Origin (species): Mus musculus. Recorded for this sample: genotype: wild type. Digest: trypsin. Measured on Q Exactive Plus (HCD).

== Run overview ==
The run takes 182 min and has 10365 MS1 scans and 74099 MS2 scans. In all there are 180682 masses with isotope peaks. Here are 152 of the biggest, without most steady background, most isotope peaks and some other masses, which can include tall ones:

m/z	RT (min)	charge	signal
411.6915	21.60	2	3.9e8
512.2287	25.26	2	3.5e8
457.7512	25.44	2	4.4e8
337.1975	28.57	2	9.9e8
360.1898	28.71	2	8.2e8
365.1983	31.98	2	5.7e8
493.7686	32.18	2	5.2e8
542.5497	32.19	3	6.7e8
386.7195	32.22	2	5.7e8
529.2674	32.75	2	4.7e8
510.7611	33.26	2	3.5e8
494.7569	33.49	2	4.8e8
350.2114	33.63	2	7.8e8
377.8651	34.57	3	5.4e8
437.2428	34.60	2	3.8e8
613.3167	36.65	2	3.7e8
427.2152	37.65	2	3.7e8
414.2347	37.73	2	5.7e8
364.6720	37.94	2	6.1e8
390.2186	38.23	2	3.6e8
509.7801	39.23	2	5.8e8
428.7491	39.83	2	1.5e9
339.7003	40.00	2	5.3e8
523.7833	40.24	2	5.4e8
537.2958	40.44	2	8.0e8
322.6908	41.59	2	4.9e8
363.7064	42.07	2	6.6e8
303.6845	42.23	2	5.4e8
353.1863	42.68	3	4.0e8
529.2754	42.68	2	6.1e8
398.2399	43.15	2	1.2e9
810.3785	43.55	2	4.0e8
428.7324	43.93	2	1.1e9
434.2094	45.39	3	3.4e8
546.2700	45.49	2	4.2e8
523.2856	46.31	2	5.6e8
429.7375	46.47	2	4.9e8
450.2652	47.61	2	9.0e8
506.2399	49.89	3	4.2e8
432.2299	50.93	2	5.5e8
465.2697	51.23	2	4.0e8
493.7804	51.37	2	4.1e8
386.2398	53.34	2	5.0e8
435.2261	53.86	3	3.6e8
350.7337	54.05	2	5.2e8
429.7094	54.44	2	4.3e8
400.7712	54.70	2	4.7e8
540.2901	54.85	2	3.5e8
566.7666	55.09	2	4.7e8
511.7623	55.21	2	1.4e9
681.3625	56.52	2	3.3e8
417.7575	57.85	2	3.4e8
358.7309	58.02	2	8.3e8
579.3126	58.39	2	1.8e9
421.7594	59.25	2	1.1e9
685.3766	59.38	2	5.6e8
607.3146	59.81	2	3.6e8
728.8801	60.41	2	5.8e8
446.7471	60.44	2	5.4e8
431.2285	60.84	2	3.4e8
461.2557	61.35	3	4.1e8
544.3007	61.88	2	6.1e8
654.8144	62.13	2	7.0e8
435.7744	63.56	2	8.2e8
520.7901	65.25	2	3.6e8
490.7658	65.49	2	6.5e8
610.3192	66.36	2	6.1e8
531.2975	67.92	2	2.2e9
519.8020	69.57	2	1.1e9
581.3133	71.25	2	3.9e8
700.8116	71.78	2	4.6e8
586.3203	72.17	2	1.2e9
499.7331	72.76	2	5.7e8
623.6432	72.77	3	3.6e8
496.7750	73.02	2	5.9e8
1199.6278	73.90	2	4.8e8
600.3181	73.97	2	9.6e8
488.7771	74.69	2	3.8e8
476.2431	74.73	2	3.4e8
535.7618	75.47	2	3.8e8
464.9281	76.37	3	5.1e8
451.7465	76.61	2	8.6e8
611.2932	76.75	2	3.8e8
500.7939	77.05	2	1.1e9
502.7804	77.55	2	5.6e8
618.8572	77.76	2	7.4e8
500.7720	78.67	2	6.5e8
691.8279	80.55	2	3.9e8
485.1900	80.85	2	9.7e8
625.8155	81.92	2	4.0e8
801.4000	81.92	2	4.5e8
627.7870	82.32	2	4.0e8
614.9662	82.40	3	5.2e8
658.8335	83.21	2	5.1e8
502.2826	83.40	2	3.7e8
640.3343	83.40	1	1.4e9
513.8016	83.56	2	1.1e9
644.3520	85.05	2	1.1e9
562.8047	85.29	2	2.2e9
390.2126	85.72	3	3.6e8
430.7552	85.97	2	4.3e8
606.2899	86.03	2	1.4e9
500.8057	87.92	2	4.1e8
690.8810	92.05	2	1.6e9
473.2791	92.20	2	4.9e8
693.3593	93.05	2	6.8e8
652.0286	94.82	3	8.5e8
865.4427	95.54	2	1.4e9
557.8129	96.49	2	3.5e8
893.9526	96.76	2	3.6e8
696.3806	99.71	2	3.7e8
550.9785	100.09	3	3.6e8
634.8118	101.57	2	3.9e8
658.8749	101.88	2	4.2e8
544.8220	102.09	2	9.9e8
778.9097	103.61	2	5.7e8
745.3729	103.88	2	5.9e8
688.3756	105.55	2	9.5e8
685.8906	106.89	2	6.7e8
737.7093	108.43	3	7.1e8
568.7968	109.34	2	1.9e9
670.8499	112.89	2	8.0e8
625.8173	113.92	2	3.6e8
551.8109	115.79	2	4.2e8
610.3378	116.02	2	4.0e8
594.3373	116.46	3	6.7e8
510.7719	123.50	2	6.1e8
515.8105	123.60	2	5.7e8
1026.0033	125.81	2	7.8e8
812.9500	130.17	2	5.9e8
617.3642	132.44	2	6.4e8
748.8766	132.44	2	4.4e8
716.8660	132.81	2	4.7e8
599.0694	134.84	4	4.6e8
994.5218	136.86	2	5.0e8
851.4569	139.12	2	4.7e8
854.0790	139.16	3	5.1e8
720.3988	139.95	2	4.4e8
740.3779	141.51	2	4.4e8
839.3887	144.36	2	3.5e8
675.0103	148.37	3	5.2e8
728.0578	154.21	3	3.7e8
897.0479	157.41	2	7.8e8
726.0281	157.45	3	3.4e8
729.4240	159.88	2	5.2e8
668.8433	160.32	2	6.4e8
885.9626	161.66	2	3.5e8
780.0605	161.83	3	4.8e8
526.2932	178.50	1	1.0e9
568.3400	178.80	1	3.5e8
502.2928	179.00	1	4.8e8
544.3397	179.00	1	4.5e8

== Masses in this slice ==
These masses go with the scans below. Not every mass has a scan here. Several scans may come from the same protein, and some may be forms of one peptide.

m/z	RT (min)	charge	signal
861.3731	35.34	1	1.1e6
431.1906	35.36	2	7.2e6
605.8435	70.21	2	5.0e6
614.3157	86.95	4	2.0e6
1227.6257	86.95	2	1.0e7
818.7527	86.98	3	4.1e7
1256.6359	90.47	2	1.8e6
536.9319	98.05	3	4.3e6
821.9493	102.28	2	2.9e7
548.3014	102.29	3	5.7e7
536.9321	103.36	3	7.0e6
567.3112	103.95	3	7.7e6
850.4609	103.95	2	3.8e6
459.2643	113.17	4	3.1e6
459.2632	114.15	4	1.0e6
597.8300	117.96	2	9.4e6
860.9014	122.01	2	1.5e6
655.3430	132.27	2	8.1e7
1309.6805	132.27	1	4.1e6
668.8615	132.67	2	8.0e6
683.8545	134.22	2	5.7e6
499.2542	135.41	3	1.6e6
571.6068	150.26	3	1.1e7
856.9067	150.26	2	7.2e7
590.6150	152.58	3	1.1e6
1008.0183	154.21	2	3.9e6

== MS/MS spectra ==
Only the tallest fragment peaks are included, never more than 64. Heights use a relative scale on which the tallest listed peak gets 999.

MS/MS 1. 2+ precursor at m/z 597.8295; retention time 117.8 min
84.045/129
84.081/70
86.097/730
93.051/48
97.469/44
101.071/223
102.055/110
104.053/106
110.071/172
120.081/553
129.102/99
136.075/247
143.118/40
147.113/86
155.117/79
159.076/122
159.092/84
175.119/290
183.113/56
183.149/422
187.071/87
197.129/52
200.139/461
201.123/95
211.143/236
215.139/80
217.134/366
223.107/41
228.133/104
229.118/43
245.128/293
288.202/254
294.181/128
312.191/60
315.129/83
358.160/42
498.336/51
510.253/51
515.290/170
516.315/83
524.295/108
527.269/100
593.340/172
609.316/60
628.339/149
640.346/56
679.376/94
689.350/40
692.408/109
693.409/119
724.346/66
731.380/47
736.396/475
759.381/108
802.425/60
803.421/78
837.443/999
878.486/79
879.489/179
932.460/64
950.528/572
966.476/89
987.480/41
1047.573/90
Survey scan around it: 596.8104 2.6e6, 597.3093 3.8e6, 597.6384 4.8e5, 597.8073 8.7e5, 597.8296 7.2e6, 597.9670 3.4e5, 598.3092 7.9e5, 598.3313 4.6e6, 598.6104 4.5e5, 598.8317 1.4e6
Leading candidate: FPLTGYVELR
Certainty: firm
Source protein: NADH dehydrogenase [ubiquinone] iron-sulfur protein 3, mitochondrial (Ndufs3, Q9DCT2)
Fragment assignments: 84.045 Imm-E-H2O | 86.097 Imm-L/I | 102.055 Imm-E | 120.081 Imm-F | 136.075 Imm-Y | 159.076 int TG | 175.119 y1 | 183.149 int PL-CO | 197.129 int LT-H2O | 201.123 int VE-CO | 211.143 int PL | 215.139 int LT | 217.134 a2 | 229.118 int VE | 245.128 b2 | 288.202 y2 | 294.181 int PLT-H2O | 312.191 int PLT | 515.290 y9-H2O²⁺ | 516.315 y4 | 524.295 y9²⁺ | 679.376 y5 | 736.396 y6 | 837.443 y7 | 950.528 y8 | 1047.573 y9

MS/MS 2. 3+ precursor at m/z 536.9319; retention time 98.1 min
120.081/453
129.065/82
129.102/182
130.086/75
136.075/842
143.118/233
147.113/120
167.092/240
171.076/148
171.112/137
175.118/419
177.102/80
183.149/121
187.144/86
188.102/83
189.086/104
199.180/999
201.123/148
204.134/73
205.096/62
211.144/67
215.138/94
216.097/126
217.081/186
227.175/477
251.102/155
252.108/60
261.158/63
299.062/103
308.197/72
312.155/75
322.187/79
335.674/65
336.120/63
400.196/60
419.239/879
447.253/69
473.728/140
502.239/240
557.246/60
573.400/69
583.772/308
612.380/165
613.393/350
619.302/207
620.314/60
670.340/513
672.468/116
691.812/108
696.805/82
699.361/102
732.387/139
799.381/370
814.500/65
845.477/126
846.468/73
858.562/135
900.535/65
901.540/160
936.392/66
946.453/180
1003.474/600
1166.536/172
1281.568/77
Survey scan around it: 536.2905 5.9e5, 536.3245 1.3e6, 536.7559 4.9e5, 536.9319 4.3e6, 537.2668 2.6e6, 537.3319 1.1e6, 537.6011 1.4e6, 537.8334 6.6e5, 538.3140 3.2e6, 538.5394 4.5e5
Leading candidate: ILTDYGFEGH[Carbamidomethyl]PFR
Certainty: fair
Source protein: NADH dehydrogenase [ubiquinone] iron-sulfur protein 3, mitochondrial (Ndufs3, Q9DCT2), if the peptide is right
Fragment assignments: 120.081 Imm-F | 136.075 Imm-Y | 175.118 y1 | 177.102 int GF-CO | 187.144 int LT-CO | 189.086 int TD-CO | 199.180 a2 | 205.096 int GF | 215.138 int LT | 217.081 int TD | 227.175 b2 | 252.108 int GH[Carbamidomethyl] | 322.187 y2 | 335.674 y5²⁺ | 336.120 int DYG | 400.196 y6²⁺ | 419.239 y3 | 473.728 y7²⁺ | 502.239 y8²⁺ | 583.772 y9²⁺ | 670.340 y5 | 691.812 y11²⁺ | 799.381 y6 | 946.453 y7 | 1003.474 y8 | 1166.536 y9 | 1281.568 y10

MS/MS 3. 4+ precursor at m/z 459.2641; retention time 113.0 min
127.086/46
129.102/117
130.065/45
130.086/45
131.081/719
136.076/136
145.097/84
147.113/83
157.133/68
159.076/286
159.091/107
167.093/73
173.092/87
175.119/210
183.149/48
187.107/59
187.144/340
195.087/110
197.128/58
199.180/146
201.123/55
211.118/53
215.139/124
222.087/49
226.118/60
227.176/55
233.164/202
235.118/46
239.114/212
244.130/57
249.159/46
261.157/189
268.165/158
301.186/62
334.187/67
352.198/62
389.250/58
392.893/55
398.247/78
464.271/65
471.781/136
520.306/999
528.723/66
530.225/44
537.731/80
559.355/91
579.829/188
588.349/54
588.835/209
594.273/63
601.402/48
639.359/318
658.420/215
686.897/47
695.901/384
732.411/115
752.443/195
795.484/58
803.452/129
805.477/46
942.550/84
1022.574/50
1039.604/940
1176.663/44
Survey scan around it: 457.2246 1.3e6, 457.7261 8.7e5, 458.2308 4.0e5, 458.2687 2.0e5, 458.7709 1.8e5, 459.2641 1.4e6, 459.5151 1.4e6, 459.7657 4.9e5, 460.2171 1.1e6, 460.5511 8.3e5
Leading candidate: SAATLITHPFH[Carbamidomethyl]VITLR
Certainty: tentative
Source protein: Mitochondrial carrier homolog 2 (Mtch2, Q791V5), if the peptide is right
Fragment assignments: 131.081 a2 | 145.097 int AT-CO | 159.076 b2 | 173.092 int AT | 175.119 y1 | 187.144 int TL-CO | 197.128 int TL-H2O | 199.180 int LI-CO | 211.118 int TH-CO | 215.139 int TL | 226.118 int AAT-H2O | 227.176 int LI | 235.118 int HP | 239.114 int TH | 244.130 int AAT | 334.187 int ITH-H2O | 352.198 int ITH | 389.250 y3 | 392.893 y9³⁺ | 398.247 y6²⁺ | 464.271 y11³⁺ | 471.781 y7²⁺ | 520.306 y8²⁺ | 579.829 y9-H2O²⁺ | 588.835 y9²⁺ | 601.402 y5 | 639.359 y10²⁺ | 686.897 y11-H2O²⁺ | 695.901 y11²⁺ | 752.443 y12²⁺ | 795.484 y6 | 942.550 y7 | 1022.574 y8-NH3 | 1039.604 y8 | 1176.663 y9

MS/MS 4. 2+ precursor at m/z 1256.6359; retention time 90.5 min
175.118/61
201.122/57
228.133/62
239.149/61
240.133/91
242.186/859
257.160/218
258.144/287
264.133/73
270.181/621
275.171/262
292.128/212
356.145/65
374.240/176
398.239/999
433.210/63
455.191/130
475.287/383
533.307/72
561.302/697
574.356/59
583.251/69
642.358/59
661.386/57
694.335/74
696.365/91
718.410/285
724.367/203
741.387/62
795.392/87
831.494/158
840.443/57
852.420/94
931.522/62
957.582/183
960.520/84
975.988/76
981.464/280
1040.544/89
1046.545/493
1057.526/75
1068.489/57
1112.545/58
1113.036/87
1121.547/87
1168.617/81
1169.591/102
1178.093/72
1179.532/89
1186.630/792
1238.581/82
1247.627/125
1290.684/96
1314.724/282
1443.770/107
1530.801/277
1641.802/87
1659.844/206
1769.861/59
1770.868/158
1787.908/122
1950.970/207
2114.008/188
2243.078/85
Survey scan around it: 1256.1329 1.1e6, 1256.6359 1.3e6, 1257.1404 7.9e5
Leading candidate: unassigned

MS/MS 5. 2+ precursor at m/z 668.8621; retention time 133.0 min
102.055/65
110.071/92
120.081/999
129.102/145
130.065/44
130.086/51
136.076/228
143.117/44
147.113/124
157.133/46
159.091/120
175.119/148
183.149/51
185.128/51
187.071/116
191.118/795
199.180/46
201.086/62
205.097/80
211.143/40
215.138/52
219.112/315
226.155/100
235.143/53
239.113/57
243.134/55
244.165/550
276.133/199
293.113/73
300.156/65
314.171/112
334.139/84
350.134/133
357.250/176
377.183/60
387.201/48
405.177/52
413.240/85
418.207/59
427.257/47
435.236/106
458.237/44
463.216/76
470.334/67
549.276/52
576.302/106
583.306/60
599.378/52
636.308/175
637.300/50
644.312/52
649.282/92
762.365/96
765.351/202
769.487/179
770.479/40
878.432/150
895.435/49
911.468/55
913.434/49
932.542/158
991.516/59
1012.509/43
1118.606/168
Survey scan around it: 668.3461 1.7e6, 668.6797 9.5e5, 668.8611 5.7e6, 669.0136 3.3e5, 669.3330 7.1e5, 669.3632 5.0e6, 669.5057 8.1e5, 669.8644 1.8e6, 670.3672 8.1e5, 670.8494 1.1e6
Leading candidate: AFGEYVAEILPK
Certainty: firm
Source protein: NADH dehydrogenase [ubiquinone] iron-sulfur protein 3, mitochondrial (Ndufs3, Q9DCT2)
Fragment assignments: 102.055 Imm-E | 120.081 Imm-F | 129.102 y1-H2O | 130.086 y1-NH3 | 136.076 Imm-Y | 147.113 y1 | 183.149 int LP-CO | 187.071 int GE | 191.118 a2 | 201.086 int AE | 205.097 int FG | 211.143 int LP | 215.138 int EI-CO | 219.112 b2 | 226.155 y2-H2O | 243.134 int EI | 244.165 y2 | 276.133 b3 | 293.113 int EY | 300.156 int VAE | 314.171 int AEI | 334.139 int FGE | 350.134 int GEY | 357.250 y3 | 377.183 a4 | 405.177 b4 | 413.240 int VAEI | 427.257 int AEIL | 463.216 int EYVA | 470.334 y4 | 599.378 y5 | 769.487 y7 | 932.542 y8 | 1118.606 y10

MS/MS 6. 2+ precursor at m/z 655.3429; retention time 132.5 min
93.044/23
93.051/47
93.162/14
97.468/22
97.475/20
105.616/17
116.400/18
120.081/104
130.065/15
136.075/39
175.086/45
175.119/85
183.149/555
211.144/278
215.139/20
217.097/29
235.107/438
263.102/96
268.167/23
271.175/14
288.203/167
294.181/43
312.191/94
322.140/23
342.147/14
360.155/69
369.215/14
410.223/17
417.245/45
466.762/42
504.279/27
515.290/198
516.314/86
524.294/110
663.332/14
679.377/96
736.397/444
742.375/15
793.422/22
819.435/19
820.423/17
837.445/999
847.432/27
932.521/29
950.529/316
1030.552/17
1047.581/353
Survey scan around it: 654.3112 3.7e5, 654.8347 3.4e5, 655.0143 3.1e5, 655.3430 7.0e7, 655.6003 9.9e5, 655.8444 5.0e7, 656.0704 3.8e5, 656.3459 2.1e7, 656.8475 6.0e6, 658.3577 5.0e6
Against scan 1, the neutral mass is about 115.03 Da heavier. Shared peaks include scan 1's y2, y4, y5, y6, y7, y8, y9 and y9²⁺. Moved by the same mass: scan 1's b2 to 360.155 (b3 here).
Leading candidate: DFPLTGYVELR
Certainty: firm
Source protein: NADH dehydrogenase [ubiquinone] iron-sulfur protein 3, mitochondrial (Ndufs3, Q9DCT2)
Fragment assignments: 120.081 Imm-F | 136.075 Imm-Y | 175.119 y1 | 183.149 int PL-CO | 211.144 int PL | 215.139 int LT | 235.107 a2 | 263.102 b2 | 271.175 y2-NH3 | 288.203 y2 | 294.181 int PLT-H2O | 312.191 int PLT | 322.140 int TGY | 342.147 b3-H2O | 360.155 b3 | 369.215 int PLTG | 410.223 y7-H2O²⁺ | 417.245 y3 | 466.762 y8-H2O²⁺ | 515.290 y9-H2O²⁺ | 516.314 y4 | 524.294 y9²⁺ | 679.377 y5 | 736.397 y6 | 819.435 y7-H2O | 820.423 y7-NH3 | 837.445 y7 | 932.521 y8-H2O | 950.529 y8 | 1030.552 y9-NH3 | 1047.581 y9

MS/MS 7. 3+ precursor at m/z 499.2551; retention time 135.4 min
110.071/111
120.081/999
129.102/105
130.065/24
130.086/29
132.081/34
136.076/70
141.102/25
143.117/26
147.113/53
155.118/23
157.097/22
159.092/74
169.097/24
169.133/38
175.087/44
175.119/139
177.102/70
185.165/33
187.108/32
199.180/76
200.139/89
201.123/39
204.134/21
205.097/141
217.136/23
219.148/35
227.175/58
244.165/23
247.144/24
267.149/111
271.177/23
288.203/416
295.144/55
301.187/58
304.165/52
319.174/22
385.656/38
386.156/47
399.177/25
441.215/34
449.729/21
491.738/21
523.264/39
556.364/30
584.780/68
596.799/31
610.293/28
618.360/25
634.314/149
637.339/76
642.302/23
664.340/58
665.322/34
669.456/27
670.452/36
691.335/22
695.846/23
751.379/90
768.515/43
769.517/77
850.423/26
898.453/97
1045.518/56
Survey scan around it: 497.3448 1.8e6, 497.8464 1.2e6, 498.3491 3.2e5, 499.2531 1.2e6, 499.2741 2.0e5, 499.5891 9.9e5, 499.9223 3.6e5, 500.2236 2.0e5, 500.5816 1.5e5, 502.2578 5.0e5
Leading candidate: FGVFFFNHPDLR
Certainty: firm
Source protein: NADH dehydrogenase [ubiquinone] iron-sulfur protein 3, mitochondrial (Ndufs3, Q9DCT2)
Fragment assignments: 110.071 Imm-H | 120.081 Imm-F | 129.102 int GV-CO | 157.097 int GV | 175.119 y1 | 177.102 a2 | 205.097 b2 | 219.148 int VF-CO | 247.144 int VF | 267.149 int FF-CO | 271.177 y2-NH3 | 288.203 y2 | 295.144 int FF | 304.165 b3 | 319.174 y5²⁺ | 399.177 int FNH | 441.215 y7-NH3²⁺ | 449.729 y7²⁺ | 523.264 y8²⁺ | 596.799 y9²⁺ | 637.339 y5 | 751.379 y6 | 898.453 y7 | 1045.518 y8

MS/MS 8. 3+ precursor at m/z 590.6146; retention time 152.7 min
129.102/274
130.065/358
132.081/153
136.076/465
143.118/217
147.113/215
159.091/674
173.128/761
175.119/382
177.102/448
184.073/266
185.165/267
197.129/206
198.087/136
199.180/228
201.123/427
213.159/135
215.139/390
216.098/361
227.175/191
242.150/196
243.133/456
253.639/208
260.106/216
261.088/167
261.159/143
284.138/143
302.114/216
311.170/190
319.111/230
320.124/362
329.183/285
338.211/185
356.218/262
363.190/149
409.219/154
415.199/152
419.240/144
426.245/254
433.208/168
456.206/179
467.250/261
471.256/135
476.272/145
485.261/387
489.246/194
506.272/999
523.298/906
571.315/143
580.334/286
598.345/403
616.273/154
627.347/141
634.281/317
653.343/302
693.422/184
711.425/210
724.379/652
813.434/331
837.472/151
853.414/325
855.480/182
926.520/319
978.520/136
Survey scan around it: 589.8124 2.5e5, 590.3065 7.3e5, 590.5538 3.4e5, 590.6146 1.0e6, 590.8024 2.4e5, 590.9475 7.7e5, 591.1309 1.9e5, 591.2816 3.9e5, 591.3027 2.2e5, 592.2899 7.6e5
Leading candidate: [Carbamidomethyl]-FDLNSPWEAFPAYR
Certainty: fair
Other contenders: FD[Carbamidomethyl]LNSPWEAFPAYR - speculative
Same sequence; the site is what is uncertain.
Source protein: NADH dehydrogenase [ubiquinone] iron-sulfur protein 3, mitochondrial (Ndufs3, Q9DCT2), if the peptide is right
Fragment assignments (best match): 136.076 Imm-Y | 159.091 Imm-W | 175.119 y1 | 177.102 a1 | 253.639 y4²⁺ | 302.114 b2-H2O | 320.124 b2 | 409.219 y3 | 415.199 b3-H2O | 433.208 b3 | 489.246 y4-NH3 | 506.272 y4 | 616.273 b5-H2O | 634.281 b5 | 653.343 y5 | 724.379 y6 | 853.414 y7

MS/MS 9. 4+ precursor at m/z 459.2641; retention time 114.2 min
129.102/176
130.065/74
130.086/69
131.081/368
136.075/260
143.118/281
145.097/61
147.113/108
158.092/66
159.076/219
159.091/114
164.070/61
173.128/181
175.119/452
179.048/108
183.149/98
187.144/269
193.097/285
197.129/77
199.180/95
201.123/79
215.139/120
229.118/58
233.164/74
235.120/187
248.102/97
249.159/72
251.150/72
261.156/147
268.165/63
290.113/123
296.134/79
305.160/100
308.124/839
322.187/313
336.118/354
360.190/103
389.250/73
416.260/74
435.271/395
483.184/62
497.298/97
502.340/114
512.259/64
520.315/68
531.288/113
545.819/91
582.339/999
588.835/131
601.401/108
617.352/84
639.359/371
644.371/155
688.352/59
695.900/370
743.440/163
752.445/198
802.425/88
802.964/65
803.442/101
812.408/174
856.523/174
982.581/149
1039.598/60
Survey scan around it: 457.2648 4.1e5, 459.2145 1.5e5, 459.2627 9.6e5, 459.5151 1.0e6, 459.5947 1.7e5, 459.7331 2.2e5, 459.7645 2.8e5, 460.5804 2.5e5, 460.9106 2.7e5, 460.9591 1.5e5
Leading candidate: SAATLITHPFH[Carbamidomethyl]VITLR
Certainty: tentative
Other contenders: SAATLITH[Carbamidomethyl]PFHVITLR - speculative
Same sequence; the site is what is uncertain.
Source protein: Mitochondrial carrier homolog 2 (Mtch2, Q791V5), if the peptide is right
Fragment assignments (best match): 131.081 a2 | 158.092 y1-NH3 | 159.076 b2 | 175.119 y1 | 389.250 y3 | 588.835 y9²⁺ | 601.401 y5 | 639.359 y10²⁺ | 695.900 y11²⁺ | 743.440 y12-H2O²⁺ | 752.445 y12²⁺ | 802.964 y13²⁺ | 1039.598 y8

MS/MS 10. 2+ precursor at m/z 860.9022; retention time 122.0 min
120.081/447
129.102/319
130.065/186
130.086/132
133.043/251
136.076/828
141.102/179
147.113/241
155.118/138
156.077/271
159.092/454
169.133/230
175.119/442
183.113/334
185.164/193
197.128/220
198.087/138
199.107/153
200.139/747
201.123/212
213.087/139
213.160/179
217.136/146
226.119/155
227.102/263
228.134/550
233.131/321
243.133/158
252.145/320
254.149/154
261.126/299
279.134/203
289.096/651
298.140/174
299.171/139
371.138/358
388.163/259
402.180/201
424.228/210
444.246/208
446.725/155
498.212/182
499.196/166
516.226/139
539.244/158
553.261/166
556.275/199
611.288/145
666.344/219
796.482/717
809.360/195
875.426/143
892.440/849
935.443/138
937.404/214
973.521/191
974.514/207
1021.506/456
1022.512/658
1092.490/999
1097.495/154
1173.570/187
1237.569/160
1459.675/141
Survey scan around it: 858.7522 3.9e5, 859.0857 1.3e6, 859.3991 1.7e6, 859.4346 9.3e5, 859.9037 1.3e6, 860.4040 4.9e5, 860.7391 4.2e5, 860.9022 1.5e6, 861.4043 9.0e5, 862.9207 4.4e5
Leading candidate: QVC[Carbamidomethyl]QLPGLFC[Carbamidomethyl]YAQH
Certainty: tentative
Source protein: Mitochondrial carrier homolog 2 (Mtch2, Q791V5), if the peptide is right
Fragment assignments: 120.081 Imm-F | 133.043 Imm-C(cam) | 136.076 Imm-Y | 156.077 y1 | 200.139 a2 | 228.134 b2 | 371.138 b3-NH3 | 388.163 b3 | 402.180 int C[Carbamidomethyl]QL | 498.212 b4-H2O | 499.196 b4-NH3 | 516.226 b4 | 611.288 b5-H2O | 1092.490 y9

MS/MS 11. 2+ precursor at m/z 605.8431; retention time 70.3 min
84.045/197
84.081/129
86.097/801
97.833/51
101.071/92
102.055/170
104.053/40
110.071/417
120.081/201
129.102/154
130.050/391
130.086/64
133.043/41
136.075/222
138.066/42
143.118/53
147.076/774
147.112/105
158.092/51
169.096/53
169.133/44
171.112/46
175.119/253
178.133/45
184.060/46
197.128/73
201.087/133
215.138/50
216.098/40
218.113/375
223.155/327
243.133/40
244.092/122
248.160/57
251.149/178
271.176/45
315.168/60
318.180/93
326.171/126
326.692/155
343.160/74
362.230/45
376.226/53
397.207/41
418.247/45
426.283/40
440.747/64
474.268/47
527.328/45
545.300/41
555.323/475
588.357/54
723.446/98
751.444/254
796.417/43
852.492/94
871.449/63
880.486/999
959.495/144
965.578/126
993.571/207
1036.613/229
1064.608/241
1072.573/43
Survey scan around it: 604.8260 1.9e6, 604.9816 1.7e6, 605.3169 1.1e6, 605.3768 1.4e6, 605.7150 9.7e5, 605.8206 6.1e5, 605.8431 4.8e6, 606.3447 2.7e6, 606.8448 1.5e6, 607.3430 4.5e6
Leading candidate: RVVAEPVELAQ
Certainty: firm
Source protein: NADH dehydrogenase [ubiquinone] iron-sulfur protein 3, mitochondrial (Ndufs3, Q9DCT2)
Fragment assignments: 84.045 Imm-E-H2O | 86.097 Imm-L/I | 101.071 Imm-Q | 102.055 Imm-E | 130.050 y1-NH3 | 143.118 int VA-CO | 147.076 y1 | 169.133 int PV-CO | 171.112 int VA | 197.128 int PV | 201.087 y2-NH3 | 215.138 int EL-CO | 218.113 y2 | 243.133 int EL | 318.180 b6-NH3²⁺ | 326.171 int EPV | 326.692 b6²⁺ | 376.226 b7²⁺ | 397.207 int VAEP | 426.283 b4 | 440.747 b8²⁺ | 527.328 a5 | 555.323 b5 | 723.446 a7 | 751.444 b7 | 852.492 a8 | 880.486 b8 | 965.578 a9 | 993.571 b9 | 1036.613 a10 | 1064.608 b10

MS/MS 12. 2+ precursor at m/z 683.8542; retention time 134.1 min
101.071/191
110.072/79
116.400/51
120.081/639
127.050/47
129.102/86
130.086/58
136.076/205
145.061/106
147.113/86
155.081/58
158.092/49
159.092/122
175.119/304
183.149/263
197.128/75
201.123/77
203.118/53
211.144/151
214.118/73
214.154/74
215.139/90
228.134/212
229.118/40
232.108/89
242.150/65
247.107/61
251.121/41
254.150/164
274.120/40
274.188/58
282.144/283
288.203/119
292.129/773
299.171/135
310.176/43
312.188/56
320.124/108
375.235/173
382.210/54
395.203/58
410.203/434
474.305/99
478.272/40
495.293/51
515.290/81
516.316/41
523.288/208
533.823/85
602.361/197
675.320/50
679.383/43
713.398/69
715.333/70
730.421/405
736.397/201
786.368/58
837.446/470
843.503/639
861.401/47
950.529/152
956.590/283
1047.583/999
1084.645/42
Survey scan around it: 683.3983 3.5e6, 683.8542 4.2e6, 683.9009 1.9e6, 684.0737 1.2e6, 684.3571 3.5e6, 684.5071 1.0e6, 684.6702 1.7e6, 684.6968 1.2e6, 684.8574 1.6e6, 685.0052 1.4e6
Compared with scan 6, the neutral mass is about 57.02 Da heavier. Shared peaks include scan 6's y1, y2, y4, y5, y6, y7, y8 and y9. Shifted by that mass: that scan's b2 to 320.124.
Leading candidate: [Carbamidomethyl]-DFPLTGYVELR
Certainty: fair
Other contenders: D[Carbamidomethyl]FPLTGYVELR - speculative
Same sequence; the site is what is uncertain.
Source protein: NADH dehydrogenase [ubiquinone] iron-sulfur protein 3, mitochondrial (Ndufs3, Q9DCT2), if the peptide is right
Fragment assignments (best match): 120.081 Imm-F | 136.076 Imm-Y | 145.061 a1 | 158.092 y1-NH3 | 175.119 y1 | 183.149 int PL-CO | 197.128 int LT-H2O | 201.123 int VE-CO | 211.144 int PL | 215.139 int LT | 229.118 int VE | 288.203 y2 | 292.129 a2 | 320.124 b2 | 515.290 y9-H2O²⁺ | 516.316 y4 | 679.383 y5 | 736.397 y6 | 837.446 y7 | 950.529 y8 | 1047.583 y9

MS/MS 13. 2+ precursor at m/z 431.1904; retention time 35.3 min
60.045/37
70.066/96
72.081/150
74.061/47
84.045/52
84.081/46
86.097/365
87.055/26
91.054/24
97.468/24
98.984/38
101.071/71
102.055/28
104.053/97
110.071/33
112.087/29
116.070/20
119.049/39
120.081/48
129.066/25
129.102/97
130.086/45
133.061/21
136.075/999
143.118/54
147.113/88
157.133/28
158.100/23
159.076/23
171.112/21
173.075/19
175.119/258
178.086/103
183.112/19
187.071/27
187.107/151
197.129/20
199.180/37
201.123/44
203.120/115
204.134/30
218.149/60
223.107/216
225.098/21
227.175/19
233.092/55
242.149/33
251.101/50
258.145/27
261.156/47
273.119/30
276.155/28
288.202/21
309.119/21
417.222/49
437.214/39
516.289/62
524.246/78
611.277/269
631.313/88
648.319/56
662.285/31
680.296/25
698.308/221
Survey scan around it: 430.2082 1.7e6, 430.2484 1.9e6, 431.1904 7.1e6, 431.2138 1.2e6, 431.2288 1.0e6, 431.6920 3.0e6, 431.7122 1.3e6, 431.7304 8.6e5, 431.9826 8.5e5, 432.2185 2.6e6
Leading candidate: YSSSFDR
Certainty: firm
Source protein: Mitochondrial carrier homolog 2 (Mtch2, Q791V5)
Fragment assignments: 60.045 Imm-S | 112.087 Imm-R-NH3 | 120.081 Imm-F | 136.075 Imm-Y | 175.119 y1 | 223.107 a2 | 233.092 b2-H2O | 251.101 b2 | 273.119 y2-NH3 | 437.214 y3 | 524.246 y4 | 611.277 y5 | 680.296 y6-H2O | 698.308 y6

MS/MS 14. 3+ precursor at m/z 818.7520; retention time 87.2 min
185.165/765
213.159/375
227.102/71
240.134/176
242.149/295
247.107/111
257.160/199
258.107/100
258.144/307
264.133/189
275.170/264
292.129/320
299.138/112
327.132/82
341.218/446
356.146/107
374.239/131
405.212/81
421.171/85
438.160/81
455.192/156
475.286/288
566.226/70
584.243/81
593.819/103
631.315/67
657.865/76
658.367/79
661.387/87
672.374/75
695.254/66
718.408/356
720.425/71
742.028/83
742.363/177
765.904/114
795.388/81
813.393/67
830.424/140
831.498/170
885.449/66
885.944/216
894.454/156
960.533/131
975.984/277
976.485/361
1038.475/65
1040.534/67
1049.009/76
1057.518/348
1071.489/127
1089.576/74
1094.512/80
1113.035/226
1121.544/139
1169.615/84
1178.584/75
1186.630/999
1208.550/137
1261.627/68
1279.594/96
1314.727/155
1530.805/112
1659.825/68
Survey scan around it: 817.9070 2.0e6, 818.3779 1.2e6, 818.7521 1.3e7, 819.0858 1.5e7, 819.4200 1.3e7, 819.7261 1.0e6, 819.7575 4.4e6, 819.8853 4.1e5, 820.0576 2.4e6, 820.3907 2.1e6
Leading candidate: VLQYYQESEKPEELGSVTVQK
Certainty: firm
Source protein: Mitochondrial carrier homolog 2 (Mtch2, Q791V5)
Fragment assignments: 185.165 a2 | 213.159 b2 | 227.102 int PE | 242.149 int LQ | 257.160 y2-H2O | 258.107 int QE | 258.144 y2-NH3 | 264.133 int QY-CO | 275.170 y2 | 292.129 int QY | 299.138 int YY-CO | 327.132 int YY | 341.218 b3 | 356.146 int PEE | 374.239 y3 | 405.212 int LQY | 421.171 int YQE | 455.192 int QYY | 475.286 y4 | 593.819 y11²⁺ | 657.865 y12²⁺ | 658.367 y12²⁺+i | 661.387 y6 | 718.408 y7 | 765.904 y14²⁺ | 830.424 y15²⁺ | 831.498 y8 | 885.449 y16-H2O²⁺ | 885.944 y16-NH3²⁺ | 894.454 y16²⁺ | 960.533 y9 | 975.984 y17²⁺ | 976.485 y17²⁺+i | 1049.009 y18-NH3²⁺ | 1057.518 y18²⁺ | 1089.576 y10 | 1113.035 y19-NH3²⁺ | 1121.544 y19²⁺ | 1186.630 y11 | 1314.727 y12 | 1530.805 y14

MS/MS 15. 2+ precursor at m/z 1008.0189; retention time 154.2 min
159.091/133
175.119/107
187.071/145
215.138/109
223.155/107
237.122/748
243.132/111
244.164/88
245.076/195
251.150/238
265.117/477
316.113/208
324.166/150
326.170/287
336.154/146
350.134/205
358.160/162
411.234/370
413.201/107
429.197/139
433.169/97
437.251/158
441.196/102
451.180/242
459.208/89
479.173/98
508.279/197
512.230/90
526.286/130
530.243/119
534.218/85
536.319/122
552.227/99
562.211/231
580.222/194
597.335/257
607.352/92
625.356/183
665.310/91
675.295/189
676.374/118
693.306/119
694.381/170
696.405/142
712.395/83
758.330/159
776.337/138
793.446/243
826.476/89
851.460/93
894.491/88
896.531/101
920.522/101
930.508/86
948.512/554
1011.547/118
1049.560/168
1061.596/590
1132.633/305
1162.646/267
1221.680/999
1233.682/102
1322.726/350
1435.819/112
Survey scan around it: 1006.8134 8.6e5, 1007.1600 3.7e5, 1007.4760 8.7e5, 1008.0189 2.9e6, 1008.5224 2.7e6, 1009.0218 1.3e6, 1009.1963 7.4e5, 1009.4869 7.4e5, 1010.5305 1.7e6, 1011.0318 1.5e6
Leading candidate: TYADELTPIDSIVSVHIAA
Certainty: firm
Source protein: NADH dehydrogenase [ubiquinone] iron-sulfur protein 3, mitochondrial (Ndufs3, Q9DCT2)
Fragment assignments: 187.071 int AD | 215.138 int LT | 223.155 int HI-CO | 237.122 a2 | 243.132 int EL | 245.076 int DE | 251.150 int HI | 265.117 b2 | 316.113 int ADE | 324.166 int SVH | 326.170 int PID | 336.154 b3 | 350.134 int YAD | 358.160 int DEL | 411.234 y4 | 413.201 int PIDS | 429.197 int ADEL | 433.169 b4-H2O | 437.251 int SVHI | 451.180 b4 | 459.208 int DELT | 479.173 int YADE | 526.286 int PIDSI | 552.227 a5 | 562.211 b5-H2O | 580.222 b5 | 597.335 y6 | 625.356 int PIDSIV | 665.310 a6 | 675.295 b6-H2O | 693.306 b6 | 696.405 y7 | 776.337 b7-H2O | 1011.547 y10 | 1221.680 y12 | 1322.726 y13 | 1435.819 y14

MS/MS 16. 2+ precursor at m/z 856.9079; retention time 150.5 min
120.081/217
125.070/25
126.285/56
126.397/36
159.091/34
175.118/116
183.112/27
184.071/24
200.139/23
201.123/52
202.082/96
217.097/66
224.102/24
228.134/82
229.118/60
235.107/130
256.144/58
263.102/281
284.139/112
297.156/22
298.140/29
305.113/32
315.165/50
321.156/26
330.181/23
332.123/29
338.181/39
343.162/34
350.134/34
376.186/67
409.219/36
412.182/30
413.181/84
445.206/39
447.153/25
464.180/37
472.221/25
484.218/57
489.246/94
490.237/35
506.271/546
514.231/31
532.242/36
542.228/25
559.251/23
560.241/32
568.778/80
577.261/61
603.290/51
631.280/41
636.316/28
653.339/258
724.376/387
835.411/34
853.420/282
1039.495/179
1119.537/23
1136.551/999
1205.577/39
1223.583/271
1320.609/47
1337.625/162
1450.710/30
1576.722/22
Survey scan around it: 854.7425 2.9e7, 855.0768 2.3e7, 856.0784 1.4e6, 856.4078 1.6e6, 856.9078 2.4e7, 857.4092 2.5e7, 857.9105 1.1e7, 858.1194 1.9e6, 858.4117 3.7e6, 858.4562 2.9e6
Leading candidate: FDLNSPWEAFPAYR
Certainty: firm
Source protein: NADH dehydrogenase [ubiquinone] iron-sulfur protein 3, mitochondrial (Ndufs3, Q9DCT2)
Fragment assignments: 120.081 Imm-F | 159.091 Imm-W | 175.118 y1 | 184.071 int NS-H2O | 200.139 int LN-CO | 201.123 int DL-CO | 202.082 int NS | 228.134 int LN | 229.118 int DL | 235.107 a2 | 256.144 int PW-CO | 263.102 b2 | 284.139 int PW | 297.156 int LNS-H2O | 315.165 int LNS | 321.156 y2-NH3 | 338.181 y2 | 343.162 int DLN | 376.186 b3 | 409.219 y3 | 413.181 int PWE | 445.206 int EAFP | 472.221 b4-H2O | 484.218 int PWEA | 489.246 y4-NH3 | 506.271 y4 | 559.251 b5-H2O | 568.778 y9²⁺ | 577.261 b5 | 603.290 y10-H2O²⁺ | 636.316 y5-NH3 | 653.339 y5 | 724.376 y6 | 835.411 y7-H2O | 853.420 y7 | 1039.495 y8 | 1136.551 y9 | 1205.577 y10-H2O | 1223.583 y10 | 1320.609 y11-NH3 | 1337.625 y11 | 1450.710 y12

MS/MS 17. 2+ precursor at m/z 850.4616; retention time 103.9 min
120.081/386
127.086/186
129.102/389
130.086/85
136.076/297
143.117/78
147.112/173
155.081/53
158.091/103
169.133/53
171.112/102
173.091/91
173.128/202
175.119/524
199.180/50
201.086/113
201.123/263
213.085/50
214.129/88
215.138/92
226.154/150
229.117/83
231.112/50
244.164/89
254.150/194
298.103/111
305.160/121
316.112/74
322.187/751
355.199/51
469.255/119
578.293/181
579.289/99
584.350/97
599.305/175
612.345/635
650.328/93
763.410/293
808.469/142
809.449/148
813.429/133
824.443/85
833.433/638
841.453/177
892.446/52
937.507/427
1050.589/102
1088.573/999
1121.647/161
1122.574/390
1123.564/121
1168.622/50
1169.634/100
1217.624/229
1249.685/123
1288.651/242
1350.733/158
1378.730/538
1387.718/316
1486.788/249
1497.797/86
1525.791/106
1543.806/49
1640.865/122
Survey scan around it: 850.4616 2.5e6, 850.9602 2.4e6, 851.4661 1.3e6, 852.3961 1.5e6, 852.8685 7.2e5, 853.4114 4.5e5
Leading candidate: [Carbamidomethyl]-RVVAEPVELAQEFR
Certainty: good
Source protein: NADH dehydrogenase [ubiquinone] iron-sulfur protein 3, mitochondrial (Ndufs3, Q9DCT2)
Fragment assignments: 120.081 Imm-F | 143.117 int VA-CO | 158.091 y1-NH3 | 171.112 int VA | 173.091 int AE-CO | 175.119 y1 | 201.086 int AE | 201.123 int VE-CO | 214.129 b1 | 229.117 int VE | 305.160 y2-NH3 | 322.187 y2 | 469.255 b8²⁺ | 579.289 y4 | 584.350 a5 | 612.345 b5 | 650.328 y5 | 763.410 y6 | 808.469 b7 | 841.453 p-H2O²⁺ | 892.446 y7 | 937.507 b8 | 1050.589 b9 | 1088.573 y9 | 1217.624 y10 | 1249.685 b11 | 1288.651 y11 | 1350.733 a12 | 1378.730 b12 | 1387.718 y12 | 1486.788 y13 | 1497.797 a13 | 1525.791 b13

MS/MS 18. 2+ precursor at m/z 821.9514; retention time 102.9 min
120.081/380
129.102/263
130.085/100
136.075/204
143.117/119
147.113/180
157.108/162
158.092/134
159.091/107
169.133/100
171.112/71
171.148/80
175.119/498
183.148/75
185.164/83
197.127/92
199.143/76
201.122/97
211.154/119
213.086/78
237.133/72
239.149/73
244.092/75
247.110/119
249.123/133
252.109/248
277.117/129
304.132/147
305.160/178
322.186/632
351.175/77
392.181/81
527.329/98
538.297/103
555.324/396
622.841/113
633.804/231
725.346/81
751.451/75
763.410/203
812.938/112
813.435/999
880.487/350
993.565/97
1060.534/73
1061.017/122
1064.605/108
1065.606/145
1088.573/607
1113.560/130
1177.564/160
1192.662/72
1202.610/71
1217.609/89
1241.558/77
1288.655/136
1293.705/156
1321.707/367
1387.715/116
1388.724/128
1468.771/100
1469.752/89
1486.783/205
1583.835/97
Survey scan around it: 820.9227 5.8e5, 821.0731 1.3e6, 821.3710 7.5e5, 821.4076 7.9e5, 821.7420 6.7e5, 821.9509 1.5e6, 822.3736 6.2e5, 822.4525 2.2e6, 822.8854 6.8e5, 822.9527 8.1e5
Against scan 17, this peptide measures about 57.02 Da lighter. Recurring here: scan 17's y1, y2, y6, y9, y10, y11, y12 and y13. Moved by the same mass: that scan's b5 to 555.324, b7 to 751.451, b8 to 880.487, b9 to 993.565, b11 to 1192.662.
Leading candidate: RVVAEPVELAQEFR
Certainty: firm
Source protein: NADH dehydrogenase [ubiquinone] iron-sulfur protein 3, mitochondrial (Ndufs3, Q9DCT2)
Fragment assignments: 120.081 Imm-F | 143.117 int VA-CO | 157.108 y1-H2O | 158.092 y1-NH3 | 169.133 int PV-CO | 171.112 int VA | 171.148 int VV-CO | 175.119 y1 | 197.127 int PV | 199.143 int VV | 239.149 b2-NH3 | 249.123 int EF-CO | 277.117 int EF | 305.160 y2-NH3 | 322.186 y2 | 527.329 a5 | 538.297 b5-NH3 | 555.324 b5 | 751.451 b7 | 763.410 y6 | 812.938 p-H2O²⁺ | 813.435 p-NH3²⁺ | 880.487 b8 | 993.565 b9 | 1064.605 b10 | 1088.573 y9 | 1192.662 b11 | 1217.609 y10 | 1288.655 y11 | 1293.705 a12 | 1321.707 b12 | 1387.715 y12 | 1388.724 y12+i | 1468.771 b13 | 1469.752 y13-NH3 | 1486.783 y13

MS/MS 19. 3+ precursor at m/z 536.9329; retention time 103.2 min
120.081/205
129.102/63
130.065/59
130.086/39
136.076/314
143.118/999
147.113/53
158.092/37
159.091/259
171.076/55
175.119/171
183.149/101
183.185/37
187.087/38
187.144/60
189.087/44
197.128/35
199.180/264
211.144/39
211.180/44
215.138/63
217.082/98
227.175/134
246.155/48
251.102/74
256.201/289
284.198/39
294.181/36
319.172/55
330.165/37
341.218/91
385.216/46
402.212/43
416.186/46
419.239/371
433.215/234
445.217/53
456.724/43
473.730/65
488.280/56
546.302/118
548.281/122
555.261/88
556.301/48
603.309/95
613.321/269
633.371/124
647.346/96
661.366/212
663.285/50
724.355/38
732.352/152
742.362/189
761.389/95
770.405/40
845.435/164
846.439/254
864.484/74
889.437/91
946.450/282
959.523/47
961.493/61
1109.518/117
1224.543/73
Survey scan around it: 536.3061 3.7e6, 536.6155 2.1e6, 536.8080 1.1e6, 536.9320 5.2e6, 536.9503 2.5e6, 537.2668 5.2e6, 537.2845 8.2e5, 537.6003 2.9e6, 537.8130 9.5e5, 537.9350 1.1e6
Leading candidate: [Carbamidomethyl]-ILTDYGFEGHPFR
Certainty: fair
Source protein: NADH dehydrogenase [ubiquinone] iron-sulfur protein 3, mitochondrial (Ndufs3, Q9DCT2), if the peptide is right
Fragment assignments: 120.081 Imm-F | 136.076 Imm-Y | 143.118 a1 | 158.092 y1-NH3 | 175.119 y1 | 187.144 int LT-CO | 189.087 int TD-CO | 197.128 int LT-H2O | 215.138 int LT | 217.082 int TD | 256.201 a2 | 284.198 b2 | 330.165 int LTD | 402.212 y3-NH3 | 419.239 y3 | 445.217 y7²⁺ | 473.730 y8²⁺ | 555.261 y9²⁺ | 556.301 y4 | 613.321 y5 | 724.355 y6-H2O | 742.362 y6 | 889.437 y7 | 946.450 y8 | 1109.518 y9 | 1224.543 y10

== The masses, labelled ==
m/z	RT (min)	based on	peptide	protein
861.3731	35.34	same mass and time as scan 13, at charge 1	YSSSFDR	Mtch2
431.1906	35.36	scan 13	YSSSFDR	Mtch2
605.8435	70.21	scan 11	RVVAEPVELAQ	Ndufs3
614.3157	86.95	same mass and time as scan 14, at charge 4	VLQYYQESEKPEELGSVTVQK	Mtch2
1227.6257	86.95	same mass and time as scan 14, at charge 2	VLQYYQESEKPEELGSVTVQK	Mtch2
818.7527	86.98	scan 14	VLQYYQESEKPEELGSVTVQK	Mtch2
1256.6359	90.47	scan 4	not assigned	-
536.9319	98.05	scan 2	ILTDYGFEGH[Carbamidomethyl]PFR (uncertain)	Ndufs3, if the peptide is right
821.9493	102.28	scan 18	RVVAEPVELAQEFR	Ndufs3
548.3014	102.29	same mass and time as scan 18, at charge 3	RVVAEPVELAQEFR	Ndufs3
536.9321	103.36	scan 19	[Carbamidomethyl]-ILTDYGFEGHPFR (uncertain)	Ndufs3, if the peptide is right
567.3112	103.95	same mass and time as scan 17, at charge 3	[Carbamidomethyl]-RVVAEPVELAQEFR	Ndufs3
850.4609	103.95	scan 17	[Carbamidomethyl]-RVVAEPVELAQEFR	Ndufs3
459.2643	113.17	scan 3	SAATLITHPFH[Carbamidomethyl]VITLR (only a guess)	Mtch2, if the peptide is right
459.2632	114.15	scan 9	SAATLITHPFH[Carbamidomethyl]VITLR (only a guess)	Mtch2, if the peptide is right
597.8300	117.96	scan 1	FPLTGYVELR	Ndufs3
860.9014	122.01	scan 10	QVC[Carbamidomethyl]QLPGLFC[Carbamidomethyl]YAQH (uncertain)	Mtch2, if the peptide is right
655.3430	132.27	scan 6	DFPLTGYVELR	Ndufs3
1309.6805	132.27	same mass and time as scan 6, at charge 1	DFPLTGYVELR	Ndufs3
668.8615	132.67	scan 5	AFGEYVAEILPK	Ndufs3
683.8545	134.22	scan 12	[Carbamidomethyl]-DFPLTGYVELR (uncertain)	Ndufs3, if the peptide is right
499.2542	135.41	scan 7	FGVFFFNHPDLR	Ndufs3
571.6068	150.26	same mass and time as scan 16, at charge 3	FDLNSPWEAFPAYR	Ndufs3
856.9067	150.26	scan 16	FDLNSPWEAFPAYR	Ndufs3
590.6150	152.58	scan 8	[Carbamidomethyl]-FDLNSPWEAFPAYR (uncertain)	Ndufs3, if the peptide is right
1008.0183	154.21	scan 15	TYADELTPIDSIVSVHIAA	Ndufs3

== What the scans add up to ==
- Scans 1, 5, 6, 7, 11, 15, 16, 17 and 18: 8 peptides of NADH dehydrogenase [ubiquinone] iron-sulfur protein 3, mitochondrial (Ndufs3, Q9DCT2). These scans cover residues 59-70, 144-162, 173-184, 200-210, 217-230 and 232-245 of its 263 residues. Scans 2, 8, 12 and 19 may belong here too.
- Scans 13 and 14: 2 peptides of Mitochondrial carrier homolog 2 (Mtch2, Q791V5). These scans cover residues 91-111 and 113-119 of its 303 residues. Scans 3, 9 and 10 may belong here too.